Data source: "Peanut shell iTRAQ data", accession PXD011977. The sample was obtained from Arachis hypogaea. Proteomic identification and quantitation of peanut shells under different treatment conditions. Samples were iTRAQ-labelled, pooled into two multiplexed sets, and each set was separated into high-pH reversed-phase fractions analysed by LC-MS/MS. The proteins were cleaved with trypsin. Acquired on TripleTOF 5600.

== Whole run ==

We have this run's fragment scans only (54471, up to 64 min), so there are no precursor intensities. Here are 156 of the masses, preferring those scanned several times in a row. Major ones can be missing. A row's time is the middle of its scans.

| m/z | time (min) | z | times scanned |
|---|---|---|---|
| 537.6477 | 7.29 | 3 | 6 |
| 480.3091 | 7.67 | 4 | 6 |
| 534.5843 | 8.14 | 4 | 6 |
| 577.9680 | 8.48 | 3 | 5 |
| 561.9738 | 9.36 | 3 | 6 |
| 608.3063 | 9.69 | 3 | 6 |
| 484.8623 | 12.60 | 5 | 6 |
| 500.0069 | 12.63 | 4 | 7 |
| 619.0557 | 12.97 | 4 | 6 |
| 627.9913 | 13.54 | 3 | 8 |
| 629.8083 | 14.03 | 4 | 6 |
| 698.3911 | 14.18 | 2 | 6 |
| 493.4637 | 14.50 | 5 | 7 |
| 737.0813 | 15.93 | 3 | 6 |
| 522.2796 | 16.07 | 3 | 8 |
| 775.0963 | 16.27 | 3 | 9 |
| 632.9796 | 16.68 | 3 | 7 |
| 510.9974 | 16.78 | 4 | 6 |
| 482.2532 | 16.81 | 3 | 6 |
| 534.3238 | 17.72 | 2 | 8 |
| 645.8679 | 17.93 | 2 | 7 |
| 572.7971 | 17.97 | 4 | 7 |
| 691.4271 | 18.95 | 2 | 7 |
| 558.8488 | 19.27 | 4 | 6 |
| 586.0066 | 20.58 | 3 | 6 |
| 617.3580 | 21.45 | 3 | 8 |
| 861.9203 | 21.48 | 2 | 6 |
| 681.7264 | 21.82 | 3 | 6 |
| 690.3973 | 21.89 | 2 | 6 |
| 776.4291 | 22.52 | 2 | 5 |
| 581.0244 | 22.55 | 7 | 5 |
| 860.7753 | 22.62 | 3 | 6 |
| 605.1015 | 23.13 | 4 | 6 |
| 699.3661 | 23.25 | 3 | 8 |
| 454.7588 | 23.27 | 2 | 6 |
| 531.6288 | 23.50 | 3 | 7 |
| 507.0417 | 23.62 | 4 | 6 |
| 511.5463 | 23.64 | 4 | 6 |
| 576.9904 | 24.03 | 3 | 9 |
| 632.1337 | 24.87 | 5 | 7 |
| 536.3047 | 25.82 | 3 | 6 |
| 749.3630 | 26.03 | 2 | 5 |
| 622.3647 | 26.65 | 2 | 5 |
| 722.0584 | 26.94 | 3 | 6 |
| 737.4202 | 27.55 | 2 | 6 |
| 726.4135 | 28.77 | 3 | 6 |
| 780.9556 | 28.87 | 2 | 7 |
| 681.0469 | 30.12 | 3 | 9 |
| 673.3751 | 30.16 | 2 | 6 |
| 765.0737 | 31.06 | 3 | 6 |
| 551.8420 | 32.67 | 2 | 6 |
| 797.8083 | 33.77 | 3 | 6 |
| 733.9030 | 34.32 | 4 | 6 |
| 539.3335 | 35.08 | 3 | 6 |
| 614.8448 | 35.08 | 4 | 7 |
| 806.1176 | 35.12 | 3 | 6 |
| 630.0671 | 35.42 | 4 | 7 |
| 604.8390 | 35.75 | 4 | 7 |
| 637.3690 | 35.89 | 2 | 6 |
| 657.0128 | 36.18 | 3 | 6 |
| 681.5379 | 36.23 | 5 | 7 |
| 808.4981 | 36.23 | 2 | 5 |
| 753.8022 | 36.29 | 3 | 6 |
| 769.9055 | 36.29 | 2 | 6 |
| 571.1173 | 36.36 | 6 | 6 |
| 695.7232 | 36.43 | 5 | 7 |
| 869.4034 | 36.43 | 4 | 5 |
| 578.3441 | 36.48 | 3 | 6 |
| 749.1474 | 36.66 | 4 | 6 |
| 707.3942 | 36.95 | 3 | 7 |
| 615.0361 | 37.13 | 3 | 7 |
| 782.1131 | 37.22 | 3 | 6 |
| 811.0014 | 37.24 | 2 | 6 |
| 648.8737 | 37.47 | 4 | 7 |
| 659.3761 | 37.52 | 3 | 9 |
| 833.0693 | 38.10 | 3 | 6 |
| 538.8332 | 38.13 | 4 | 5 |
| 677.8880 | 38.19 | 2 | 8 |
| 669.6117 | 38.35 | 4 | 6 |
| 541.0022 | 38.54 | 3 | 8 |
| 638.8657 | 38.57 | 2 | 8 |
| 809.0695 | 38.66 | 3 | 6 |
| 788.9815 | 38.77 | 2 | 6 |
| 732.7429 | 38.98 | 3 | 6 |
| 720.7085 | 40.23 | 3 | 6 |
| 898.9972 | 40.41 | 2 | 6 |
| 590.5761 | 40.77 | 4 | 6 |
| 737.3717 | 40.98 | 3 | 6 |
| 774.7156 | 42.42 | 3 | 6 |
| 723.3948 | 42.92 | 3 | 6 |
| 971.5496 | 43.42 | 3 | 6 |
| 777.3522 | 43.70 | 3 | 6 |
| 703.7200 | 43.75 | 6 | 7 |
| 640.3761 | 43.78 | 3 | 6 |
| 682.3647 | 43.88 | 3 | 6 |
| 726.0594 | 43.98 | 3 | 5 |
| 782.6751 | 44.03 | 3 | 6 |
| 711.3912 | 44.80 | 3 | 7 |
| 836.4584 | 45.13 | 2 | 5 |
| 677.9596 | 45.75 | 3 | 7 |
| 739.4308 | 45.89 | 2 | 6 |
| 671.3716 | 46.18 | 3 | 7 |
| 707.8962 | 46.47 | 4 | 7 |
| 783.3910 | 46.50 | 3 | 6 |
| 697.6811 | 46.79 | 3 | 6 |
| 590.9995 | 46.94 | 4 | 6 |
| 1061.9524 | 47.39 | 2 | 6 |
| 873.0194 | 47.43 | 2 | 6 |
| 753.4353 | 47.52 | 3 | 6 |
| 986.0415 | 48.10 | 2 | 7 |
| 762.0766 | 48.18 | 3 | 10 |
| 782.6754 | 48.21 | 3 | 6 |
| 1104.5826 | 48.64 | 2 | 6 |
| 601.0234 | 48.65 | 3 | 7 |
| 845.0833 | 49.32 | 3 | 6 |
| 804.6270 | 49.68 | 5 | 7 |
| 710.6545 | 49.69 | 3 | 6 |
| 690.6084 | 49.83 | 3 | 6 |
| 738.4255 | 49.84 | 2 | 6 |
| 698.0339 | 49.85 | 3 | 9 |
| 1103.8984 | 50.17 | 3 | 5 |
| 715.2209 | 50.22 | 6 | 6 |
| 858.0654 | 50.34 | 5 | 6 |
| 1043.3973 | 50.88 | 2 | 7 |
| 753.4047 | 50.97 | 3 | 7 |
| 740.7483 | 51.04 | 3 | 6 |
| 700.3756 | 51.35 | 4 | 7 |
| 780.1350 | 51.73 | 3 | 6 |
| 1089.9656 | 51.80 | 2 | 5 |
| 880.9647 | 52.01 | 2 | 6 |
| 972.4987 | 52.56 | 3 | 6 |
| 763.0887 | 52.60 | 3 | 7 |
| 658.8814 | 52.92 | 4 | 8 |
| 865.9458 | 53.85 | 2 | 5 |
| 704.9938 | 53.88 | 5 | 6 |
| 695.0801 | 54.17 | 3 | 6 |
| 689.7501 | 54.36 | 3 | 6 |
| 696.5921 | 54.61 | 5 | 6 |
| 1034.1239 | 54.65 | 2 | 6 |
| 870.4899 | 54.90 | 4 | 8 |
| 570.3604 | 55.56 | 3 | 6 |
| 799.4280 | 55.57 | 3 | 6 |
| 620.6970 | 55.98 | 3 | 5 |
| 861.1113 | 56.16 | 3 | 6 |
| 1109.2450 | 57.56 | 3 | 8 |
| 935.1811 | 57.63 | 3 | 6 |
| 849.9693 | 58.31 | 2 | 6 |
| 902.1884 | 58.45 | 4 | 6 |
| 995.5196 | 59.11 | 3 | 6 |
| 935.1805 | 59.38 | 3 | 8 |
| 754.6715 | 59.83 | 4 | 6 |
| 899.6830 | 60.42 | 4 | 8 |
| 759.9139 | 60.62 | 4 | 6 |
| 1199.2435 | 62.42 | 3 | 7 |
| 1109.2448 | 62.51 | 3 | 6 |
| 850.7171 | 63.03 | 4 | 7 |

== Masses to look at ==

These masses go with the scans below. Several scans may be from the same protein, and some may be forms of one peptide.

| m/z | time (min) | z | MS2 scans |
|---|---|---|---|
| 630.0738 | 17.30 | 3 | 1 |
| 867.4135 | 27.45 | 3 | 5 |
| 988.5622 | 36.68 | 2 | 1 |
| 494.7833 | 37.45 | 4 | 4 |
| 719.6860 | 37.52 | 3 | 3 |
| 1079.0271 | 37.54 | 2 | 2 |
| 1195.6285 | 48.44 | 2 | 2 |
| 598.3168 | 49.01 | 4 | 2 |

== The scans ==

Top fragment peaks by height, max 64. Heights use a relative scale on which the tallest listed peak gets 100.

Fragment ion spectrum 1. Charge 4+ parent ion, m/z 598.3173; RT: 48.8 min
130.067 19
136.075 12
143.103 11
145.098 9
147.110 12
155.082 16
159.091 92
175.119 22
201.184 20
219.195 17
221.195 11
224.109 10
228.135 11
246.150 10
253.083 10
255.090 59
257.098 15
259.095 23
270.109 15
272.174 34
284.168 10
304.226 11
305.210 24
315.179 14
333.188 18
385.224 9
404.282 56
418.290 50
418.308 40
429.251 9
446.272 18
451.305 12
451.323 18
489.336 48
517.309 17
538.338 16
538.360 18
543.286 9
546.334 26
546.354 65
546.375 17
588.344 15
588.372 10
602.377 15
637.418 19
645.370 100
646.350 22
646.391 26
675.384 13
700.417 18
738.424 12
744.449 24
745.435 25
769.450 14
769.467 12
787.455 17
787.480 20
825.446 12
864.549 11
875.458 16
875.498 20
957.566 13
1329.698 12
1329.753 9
Assignment: [+304.2054]-LAGPGSLGADGEWMVGAAIGTR (prob. 0.99)
Protein: Inosine-5'-monophosphate dehydrogenase (Ahy_A02g006598, A0A445EAD2)
Peaks accounted for: {"int(GP)": 155.082, "imm W": 159.091, "y1": 175.119, "int(VGA)": 228.135, "intact tag": 305.210, "y3-H2O": 315.179, "y3": 333.188, "b1": 418.290, "y4-NH3": 429.251, "y4": 446.272, "b2": 489.336, "y5": 517.309, "b3": 546.354, "y6": 588.344, "y7": 645.370, "b5": 700.417, "y8": 744.449, "b6-H2O": 769.450, "b6": 787.455, "b8": 957.566, "b12": 1329.698}

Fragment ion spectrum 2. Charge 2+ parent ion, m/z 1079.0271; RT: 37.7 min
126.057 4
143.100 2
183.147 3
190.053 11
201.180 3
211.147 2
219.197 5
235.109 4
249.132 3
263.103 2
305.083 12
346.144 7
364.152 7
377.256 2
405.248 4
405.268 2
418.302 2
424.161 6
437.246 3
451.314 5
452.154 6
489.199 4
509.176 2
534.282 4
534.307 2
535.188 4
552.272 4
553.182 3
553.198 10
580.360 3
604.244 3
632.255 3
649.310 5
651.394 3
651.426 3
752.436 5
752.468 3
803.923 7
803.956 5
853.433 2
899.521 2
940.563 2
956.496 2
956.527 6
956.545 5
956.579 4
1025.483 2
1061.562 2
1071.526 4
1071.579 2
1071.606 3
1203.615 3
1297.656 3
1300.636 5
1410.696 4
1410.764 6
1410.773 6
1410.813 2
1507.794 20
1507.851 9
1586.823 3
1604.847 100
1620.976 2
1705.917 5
Assignment: [+42.0106]-M[+15.9949]DFTPPPIEDGFTAEK[+304.2054] (prob. 0.99)
Protein: Inosine-5'-monophosphate dehydrogenase (Ahy_A02g006598, A0A445EAD2)
Peaks accounted for: {"b1": 190.053, "int(DF-CO)": 235.109, "int(DF)": 263.103, "b2": 305.083, "int(DFT)": 364.152, "int(PPPI)": 405.248, "a3": 424.161, "y1": 451.314, "b3": 452.154, "b4-CH4SO": 489.199, "b4-H2O": 535.188, "b4": 553.198, "y2": 580.360, "y3": 651.394, "y4": 752.436, "y5": 899.521, "y6": 956.527, "y7": 1071.579, "y10": 1410.764, "y11": 1507.794, "y12-H2O": 1586.823, "y12": 1604.847, "y13": 1705.917}

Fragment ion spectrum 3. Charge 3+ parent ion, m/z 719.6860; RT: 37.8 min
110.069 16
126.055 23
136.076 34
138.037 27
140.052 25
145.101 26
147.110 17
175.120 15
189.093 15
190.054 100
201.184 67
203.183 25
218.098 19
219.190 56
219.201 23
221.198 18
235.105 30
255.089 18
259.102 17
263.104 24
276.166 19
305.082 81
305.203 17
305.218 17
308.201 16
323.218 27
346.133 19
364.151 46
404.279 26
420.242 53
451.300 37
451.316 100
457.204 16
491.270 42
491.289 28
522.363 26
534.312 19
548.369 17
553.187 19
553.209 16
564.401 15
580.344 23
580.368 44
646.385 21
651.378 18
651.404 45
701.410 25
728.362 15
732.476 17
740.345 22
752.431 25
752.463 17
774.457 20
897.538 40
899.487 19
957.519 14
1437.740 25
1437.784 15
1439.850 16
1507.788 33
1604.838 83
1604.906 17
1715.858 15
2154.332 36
The same neutral mass as scan 2, at another charge and at about the same time. Recurring here: that scan's b2, b4, y1, y2, y3, y4, y11 and y12.
Assignment: [+42.0106]-M[+15.9949]DFTPPPIEDGFTAEK[+304.2054] (prob. 0.99)
Protein: Inosine-5'-monophosphate dehydrogenase (Ahy_A02g006598, A0A445EAD2)
Peaks accounted for: {"b1": 190.054, "b2": 305.082, "int(DFT)": 364.151, "y1": 451.316, "b4": 553.187, "y2": 580.368, "y3": 651.404, "y4": 752.431, "y11": 1507.788, "y12": 1604.838}

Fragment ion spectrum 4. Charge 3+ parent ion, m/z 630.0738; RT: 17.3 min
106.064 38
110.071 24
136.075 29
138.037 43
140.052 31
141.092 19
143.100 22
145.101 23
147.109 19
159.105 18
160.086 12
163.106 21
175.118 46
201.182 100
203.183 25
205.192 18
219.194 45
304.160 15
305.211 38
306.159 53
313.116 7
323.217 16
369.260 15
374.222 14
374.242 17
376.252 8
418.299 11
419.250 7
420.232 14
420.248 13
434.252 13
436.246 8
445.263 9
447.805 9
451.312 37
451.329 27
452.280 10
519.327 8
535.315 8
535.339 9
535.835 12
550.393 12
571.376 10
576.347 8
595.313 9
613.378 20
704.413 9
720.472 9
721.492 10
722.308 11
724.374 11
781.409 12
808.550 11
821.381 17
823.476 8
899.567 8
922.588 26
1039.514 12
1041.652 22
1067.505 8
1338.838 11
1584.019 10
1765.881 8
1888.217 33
Assignment: [+304.2054]-K[+304.2054]ANFVGLVK[+304.2054] (prob. 0.90)
Protein: Inosine-5'-monophosphate dehydrogenase (Ahy_A02g006598, A0A445EAD2)
Peaks accounted for: {"intact tag": 305.211, "b1^2+": 369.260, "y1": 451.312, "b4^2+": 535.339, "y2": 550.393, "y8^2+": 576.347, "b6^2+": 613.378, "b2": 808.550, "b3": 922.588, "b7": 1338.838, "prec": 1888.217}

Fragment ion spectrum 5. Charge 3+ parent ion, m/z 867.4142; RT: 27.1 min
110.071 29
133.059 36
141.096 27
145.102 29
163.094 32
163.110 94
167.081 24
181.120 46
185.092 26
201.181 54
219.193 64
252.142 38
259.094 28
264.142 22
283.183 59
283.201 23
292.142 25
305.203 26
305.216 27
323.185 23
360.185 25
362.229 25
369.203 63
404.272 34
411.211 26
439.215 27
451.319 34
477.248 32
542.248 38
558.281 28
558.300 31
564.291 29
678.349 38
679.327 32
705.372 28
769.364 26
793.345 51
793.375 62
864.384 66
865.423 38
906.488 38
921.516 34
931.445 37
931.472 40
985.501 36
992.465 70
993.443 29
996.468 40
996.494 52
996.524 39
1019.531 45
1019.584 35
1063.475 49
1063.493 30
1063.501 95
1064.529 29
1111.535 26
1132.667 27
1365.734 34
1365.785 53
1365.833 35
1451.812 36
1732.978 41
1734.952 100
Assignment: [+304.2054]-GN[+0.9840]SN[+0.9840]NAQAPSIEDPGHFPTLGGN (prob. 0.85); or [+304.2054]-GN[+0.9840]SNN[+0.9840]AQAPSIEDPGHFPTLGGN (prob. 0.15)
The peaks do not settle the modification site.
Protein: Hyaluronan/mRNA-binding protein domain-containing protein (Ahy_A04g017818, A0A445DC77)
Peaks accounted for (best match): {"imm H": 110.071, "y1": 133.059, "y4": 360.185, "b1": 362.229, "y6": 558.281, "b3": 564.291, "b4": 679.327, "y15^2+": 769.364, "b5": 793.375, "b6": 864.384, "b7": 992.465, "y10": 996.494, "b8": 1063.493, "y11": 1111.535}

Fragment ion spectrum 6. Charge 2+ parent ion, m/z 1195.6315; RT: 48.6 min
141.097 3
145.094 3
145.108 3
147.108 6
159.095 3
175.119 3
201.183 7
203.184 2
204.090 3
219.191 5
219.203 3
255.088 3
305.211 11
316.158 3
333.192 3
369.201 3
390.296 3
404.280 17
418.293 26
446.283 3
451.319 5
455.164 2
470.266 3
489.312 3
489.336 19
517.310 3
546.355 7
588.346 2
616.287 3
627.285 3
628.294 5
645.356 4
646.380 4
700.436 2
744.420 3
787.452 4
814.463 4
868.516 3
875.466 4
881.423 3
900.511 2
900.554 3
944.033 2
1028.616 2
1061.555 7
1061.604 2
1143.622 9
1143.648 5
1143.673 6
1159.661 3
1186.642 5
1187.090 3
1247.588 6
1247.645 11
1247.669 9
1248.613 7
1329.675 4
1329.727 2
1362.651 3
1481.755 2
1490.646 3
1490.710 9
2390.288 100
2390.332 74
Same neutral mass as scan 1, at another charge and at about the same time. The peaks in common include that scan's b3, b6, b12, y1, y3, y5, y6 and y7.
Assignment: [+304.2054]-LAGPGSLGADGEWMVGAAIGTR (prob. 0.99)
Protein: Inosine-5'-monophosphate dehydrogenase (Ahy_A02g006598, A0A445EAD2)
Peaks accounted for: {"y1": 175.119, "intact tag": 305.211, "y3-NH3": 316.158, "y3": 333.192, "a1": 390.296, "b1": 418.293, "b2": 489.336, "y5": 517.310, "b3": 546.355, "y6": 588.346, "y7": 645.356, "b5": 700.436, "b6": 787.452, "y9": 875.466, "b7": 900.554, "b9": 1028.616, "y10": 1061.555, "b10": 1143.622, "prec-H2O^2+": 1186.642, "prec-NH3^2+": 1187.090, "y12": 1247.645, "b12": 1329.675, "y13": 1362.651, "y15": 1490.710}

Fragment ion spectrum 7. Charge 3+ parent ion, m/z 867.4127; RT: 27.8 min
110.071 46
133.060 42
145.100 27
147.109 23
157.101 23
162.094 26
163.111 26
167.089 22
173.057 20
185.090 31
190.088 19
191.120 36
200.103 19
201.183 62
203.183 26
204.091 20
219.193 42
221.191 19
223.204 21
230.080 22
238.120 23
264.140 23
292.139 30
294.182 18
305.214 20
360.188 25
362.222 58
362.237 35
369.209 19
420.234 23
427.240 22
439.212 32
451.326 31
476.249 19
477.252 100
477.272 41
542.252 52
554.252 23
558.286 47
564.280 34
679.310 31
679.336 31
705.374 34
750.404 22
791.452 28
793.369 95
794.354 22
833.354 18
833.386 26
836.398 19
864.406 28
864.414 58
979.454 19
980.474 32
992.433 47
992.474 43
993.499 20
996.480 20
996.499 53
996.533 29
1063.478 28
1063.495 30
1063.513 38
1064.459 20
Assignment: [+304.2054]-GN[+0.9840]SN[+0.9840]NAQAPSIEDPGHFPTLGGN (prob. 0.50); or [+304.2054]-GNSN[+0.9840]N[+0.9840]AQAPSIEDPGHFPTLGGN (prob. 0.25); or [+304.2054]-GN[+0.9840]SNN[+0.9840]AQAPSIEDPGHFPTLGGN (prob. 0.20)
The peaks do not settle the modification site.
Protein: Hyaluronan/mRNA-binding protein domain-containing protein (Ahy_A04g017818, A0A445DC77)
Peaks accounted for (best match): {"imm H": 110.071, "y1": 133.060, "y2-NH3": 173.057, "y3-NH3": 230.080, "int(PGH)": 292.139, "intact tag": 305.214, "y4": 360.188, "b1": 362.237, "int(PGHF)": 439.212, "b2": 477.252, "y6": 558.286, "b4": 679.310, "b5": 793.369, "b6": 864.406, "y10-NH3": 979.454, "b7": 992.474, "y10": 996.499, "b8": 1063.495}

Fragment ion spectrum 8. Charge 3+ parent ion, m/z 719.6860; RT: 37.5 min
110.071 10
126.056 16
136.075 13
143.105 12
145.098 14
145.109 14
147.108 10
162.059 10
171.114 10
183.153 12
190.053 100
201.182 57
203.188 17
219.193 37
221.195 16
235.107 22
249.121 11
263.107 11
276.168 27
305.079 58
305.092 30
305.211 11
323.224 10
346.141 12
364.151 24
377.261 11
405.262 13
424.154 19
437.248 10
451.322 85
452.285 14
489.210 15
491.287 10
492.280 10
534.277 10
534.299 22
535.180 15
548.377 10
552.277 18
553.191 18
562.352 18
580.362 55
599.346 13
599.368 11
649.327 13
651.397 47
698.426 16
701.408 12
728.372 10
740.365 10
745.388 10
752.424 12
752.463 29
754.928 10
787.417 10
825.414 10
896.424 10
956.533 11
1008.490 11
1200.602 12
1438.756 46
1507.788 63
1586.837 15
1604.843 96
The same precursor as scan 3 and at about the same time. Shared peaks include scan 3's b1, b2, b4, y1, y2, y3, y11 and y12.
Assignment: [+42.0106]-M[+15.9949]DFTPPPIEDGFTAEK[+304.2054] (prob. 0.99)
Protein: Inosine-5'-monophosphate dehydrogenase (Ahy_A02g006598, A0A445EAD2)
Peaks accounted for: {"a1": 162.059, "b1": 190.053, "int(FT)": 249.121, "b2": 305.079, "intact tag": 305.211, "int(DFT-H2O)": 346.141, "int(DFT)": 364.151, "a3": 424.154, "y1": 451.322, "b4-H2O": 535.180, "b4": 553.191, "y2-H2O": 562.352, "y2": 580.362, "y3": 651.397, "y11-H2O^2+": 745.388, "y6": 956.533, "y8": 1200.602, "y11": 1507.788, "y12-H2O": 1586.837, "y12": 1604.843}

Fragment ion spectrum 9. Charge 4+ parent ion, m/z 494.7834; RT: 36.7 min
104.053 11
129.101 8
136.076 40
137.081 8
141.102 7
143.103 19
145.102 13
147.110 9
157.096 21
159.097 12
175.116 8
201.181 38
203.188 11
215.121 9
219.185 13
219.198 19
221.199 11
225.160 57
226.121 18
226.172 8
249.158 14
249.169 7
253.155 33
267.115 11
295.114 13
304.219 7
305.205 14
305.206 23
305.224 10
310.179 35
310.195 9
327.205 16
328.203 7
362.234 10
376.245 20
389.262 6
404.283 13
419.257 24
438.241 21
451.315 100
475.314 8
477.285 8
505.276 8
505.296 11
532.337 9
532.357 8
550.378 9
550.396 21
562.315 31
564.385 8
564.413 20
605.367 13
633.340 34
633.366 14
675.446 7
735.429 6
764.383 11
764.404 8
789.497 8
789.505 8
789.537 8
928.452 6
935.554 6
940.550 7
Assignment: [+304.2054]-AEGAMYLFPQIK[+304.2054] (prob. 0.99)
Protein: alanine transaminase (Ahy_B02g057821, A0A445AD24)
Peaks accounted for: {"imm M": 104.053, "imm Y": 136.076, "imm Y isotope": 137.081, "b1": 376.245, "y1": 451.315, "a2": 477.285, "b2": 505.296, "b3": 562.315, "y2": 564.413, "b4": 633.340, "y3-NH3": 675.446, "b5": 764.383, "y4": 789.505}

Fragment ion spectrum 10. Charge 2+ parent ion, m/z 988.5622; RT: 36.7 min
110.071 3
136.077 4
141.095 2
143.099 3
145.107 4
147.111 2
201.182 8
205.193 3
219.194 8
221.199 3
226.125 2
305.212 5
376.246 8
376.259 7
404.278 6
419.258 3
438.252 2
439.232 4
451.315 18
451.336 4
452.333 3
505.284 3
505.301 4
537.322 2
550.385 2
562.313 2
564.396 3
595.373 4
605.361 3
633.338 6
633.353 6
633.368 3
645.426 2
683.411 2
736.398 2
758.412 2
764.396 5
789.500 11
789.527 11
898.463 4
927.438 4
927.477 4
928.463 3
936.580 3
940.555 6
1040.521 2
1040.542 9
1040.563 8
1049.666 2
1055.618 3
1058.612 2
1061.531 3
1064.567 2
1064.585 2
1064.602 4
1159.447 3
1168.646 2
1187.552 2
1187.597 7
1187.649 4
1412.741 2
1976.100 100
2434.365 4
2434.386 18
Same neutral mass as scan 9, at another charge and at about the same time. Shared peaks include scan 9's b1, b2, b3, b4, b5, y1 and y4.
Assignment: [+304.2054]-AEGAMYLFPQIK[+304.2054] (prob. 0.99)
Protein: alanine transaminase (Ahy_B02g057821, A0A445AD24)
Peaks accounted for: {"imm Y": 136.077, "intact tag": 305.212, "b1": 376.246, "y1": 451.315, "b2": 505.284, "b3": 562.313, "y2": 564.396, "b4": 633.353, "a5": 736.398, "b5": 764.396, "y4": 789.500, "b6": 927.438, "y5": 936.580, "b7": 1040.542, "y6": 1049.666, "b8": 1187.597, "b10": 1412.741, "prec": 1976.100}

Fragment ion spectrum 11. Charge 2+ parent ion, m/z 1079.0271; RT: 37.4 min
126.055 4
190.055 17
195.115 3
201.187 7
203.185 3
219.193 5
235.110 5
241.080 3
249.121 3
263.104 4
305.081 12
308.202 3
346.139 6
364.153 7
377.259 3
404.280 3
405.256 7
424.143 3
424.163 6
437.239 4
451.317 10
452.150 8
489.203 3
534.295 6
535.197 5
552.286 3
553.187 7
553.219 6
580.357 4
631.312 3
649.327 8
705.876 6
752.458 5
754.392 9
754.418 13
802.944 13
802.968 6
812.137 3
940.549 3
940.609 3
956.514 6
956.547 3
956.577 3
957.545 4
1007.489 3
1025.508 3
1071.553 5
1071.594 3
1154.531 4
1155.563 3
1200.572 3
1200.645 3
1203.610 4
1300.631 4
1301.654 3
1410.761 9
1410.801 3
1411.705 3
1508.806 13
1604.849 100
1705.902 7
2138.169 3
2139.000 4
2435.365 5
Same precursor as scan 2 and at about the same time. Recurring here: scan 2's b3, b4, y1, y2, y6, y10, y12 and y13.
Assignment: [+42.0106]-M[+15.9949]DFTPPPIEDGFTAEK[+304.2054] (prob. 0.99)
Protein: Inosine-5'-monophosphate dehydrogenase (Ahy_A02g006598, A0A445EAD2)
Peaks accounted for: {"b1": 190.055, "int(PP)": 195.115, "int(DF-CO)": 235.110, "b2-CH4SO": 241.080, "int(DF)": 263.104, "b2": 305.081, "int(DFT-H2O)": 346.139, "int(DFT)": 364.153, "int(PPIE)": 437.239, "y1": 451.317, "b3": 452.150, "int(PPPIE)": 534.295, "b4": 553.187, "y2": 580.357, "y10^2+": 705.876, "y4": 752.458, "y11^2+": 754.392, "y6": 956.547, "y7": 1071.553, "y10": 1410.761, "y12": 1604.849, "y13": 1705.902}

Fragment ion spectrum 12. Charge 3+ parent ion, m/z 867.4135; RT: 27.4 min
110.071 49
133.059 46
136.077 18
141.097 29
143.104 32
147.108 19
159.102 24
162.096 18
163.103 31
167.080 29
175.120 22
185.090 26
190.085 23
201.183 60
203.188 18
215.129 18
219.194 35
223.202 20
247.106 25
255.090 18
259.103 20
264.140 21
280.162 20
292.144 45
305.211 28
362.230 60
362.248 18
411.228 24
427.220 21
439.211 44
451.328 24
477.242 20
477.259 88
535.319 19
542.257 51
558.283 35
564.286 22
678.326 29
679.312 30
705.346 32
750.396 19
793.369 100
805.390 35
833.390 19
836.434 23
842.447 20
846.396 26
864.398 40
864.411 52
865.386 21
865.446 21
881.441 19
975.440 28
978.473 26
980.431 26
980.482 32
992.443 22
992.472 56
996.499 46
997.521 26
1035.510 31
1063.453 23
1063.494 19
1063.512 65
The same precursor as scan 5 and at about the same time. A modification may sit on another residue here, which would move the fragments between the two sites. Recurring here: scan 5's b3, b5, b6, b7, b8, y1, y6 and y10.
Assignment: [+304.2054]-GN[+0.9840]SNN[+0.9840]AQAPSIEDPGHFPTLGGN (prob. 0.60); or [+304.2054]-GN[+0.9840]SN[+0.9840]NAQAPSIEDPGHFPTLGGN (prob. 0.35)
The peaks do not settle the modification site.
Protein: Hyaluronan/mRNA-binding protein domain-containing protein (Ahy_A04g017818, A0A445DC77)
Peaks accounted for (best match): {"imm H": 110.071, "y1": 133.059, "y2": 190.085, "y3": 247.106, "intact tag": 305.211, "b1": 362.230, "int(PSIE)": 427.220, "int(PGHF)": 439.211, "b2": 477.259, "y6": 558.283, "b3": 564.286, "b4": 678.326, "y7": 705.346, "b5": 793.369, "b6-H2O": 846.396, "b6": 864.398, "y9-H2O": 881.441, "b7-NH3": 975.440, "y10-H2O": 978.473, "b7": 992.472, "y10": 996.499, "b8": 1063.494}

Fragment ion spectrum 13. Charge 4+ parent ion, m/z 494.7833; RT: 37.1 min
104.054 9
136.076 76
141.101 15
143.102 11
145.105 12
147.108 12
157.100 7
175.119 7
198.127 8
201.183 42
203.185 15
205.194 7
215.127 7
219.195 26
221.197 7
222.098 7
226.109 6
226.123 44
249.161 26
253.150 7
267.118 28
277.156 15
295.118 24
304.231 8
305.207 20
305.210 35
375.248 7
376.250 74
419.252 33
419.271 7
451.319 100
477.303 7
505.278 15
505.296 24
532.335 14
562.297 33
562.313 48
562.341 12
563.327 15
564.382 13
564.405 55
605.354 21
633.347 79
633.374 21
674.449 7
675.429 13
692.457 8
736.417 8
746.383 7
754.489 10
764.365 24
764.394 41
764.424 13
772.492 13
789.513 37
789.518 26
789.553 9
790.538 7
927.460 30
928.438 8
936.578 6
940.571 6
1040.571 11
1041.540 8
Same precursor as scan 9 and at about the same time. Recurring here: that scan's b1, b2, b3, b4, b5, y1, y2 and y4.
Assignment: [+304.2054]-AEGAMYLFPQIK[+304.2054] (prob. 0.99)
Protein: alanine transaminase (Ahy_B02g057821, A0A445AD24)
Peaks accounted for: {"imm M": 104.054, "imm Y": 136.076, "int(YL-CO)": 249.161, "int(YL)": 277.156, "intact tag": 305.210, "b1": 376.250, "y1": 451.319, "a2": 477.303, "b2": 505.296, "b3": 562.313, "y2": 564.405, "a4": 605.354, "b4": 633.347, "y3-H2O": 674.449, "y3-NH3": 675.429, "y3": 692.457, "y10^2+": 736.417, "b5-H2O": 746.383, "b5": 764.394, "y4-NH3": 772.492, "y4": 789.513, "b6": 927.460, "y5": 936.578}

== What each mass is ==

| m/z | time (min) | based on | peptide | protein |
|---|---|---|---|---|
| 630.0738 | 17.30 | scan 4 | [+304.2054]-K[+304.2054]ANFVGLVK[+304.2054] | Inosine-5'-monophosphate dehydrogenase (A0A445EAD2) |
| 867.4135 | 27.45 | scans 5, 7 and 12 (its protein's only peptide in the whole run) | [+304.2054]-GN[+0.9840]SN[+0.9840]NAQAPSIEDPGHFPTLGGN (site uncertain) | Hyaluronan/mRNA-binding protein domain-containing protein (A0A445DC77) (rests on one peptide) |
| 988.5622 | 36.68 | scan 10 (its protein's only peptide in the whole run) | [+304.2054]-AEGAMYLFPQIK[+304.2054] | alanine transaminase (A0A445AD24) (rests on one peptide) |
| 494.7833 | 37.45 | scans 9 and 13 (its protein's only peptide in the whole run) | [+304.2054]-AEGAMYLFPQIK[+304.2054] | alanine transaminase (A0A445AD24) (rests on one peptide) |
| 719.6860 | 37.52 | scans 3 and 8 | [+42.0106]-M[+15.9949]DFTPPPIEDGFTAEK[+304.2054] | Inosine-5'-monophosphate dehydrogenase (A0A445EAD2) |
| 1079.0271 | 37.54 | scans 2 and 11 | [+42.0106]-M[+15.9949]DFTPPPIEDGFTAEK[+304.2054] | Inosine-5'-monophosphate dehydrogenase (A0A445EAD2) |
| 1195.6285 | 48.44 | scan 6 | [+304.2054]-LAGPGSLGADGEWMVGAAIGTR | Inosine-5'-monophosphate dehydrogenase (A0A445EAD2) |
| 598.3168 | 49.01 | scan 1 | [+304.2054]-LAGPGSLGADGEWMVGAAIGTR | Inosine-5'-monophosphate dehydrogenase (A0A445EAD2) |

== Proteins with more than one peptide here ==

- Scans 1, 2, 3, 4, 6, 8 and 11: 3 peptides of Inosine-5'-monophosphate dehydrogenase (Ahy_A02g006598, A0A445EAD2). These scans cover residues 1-16, 193-201 and 223-244 of its 600 residues.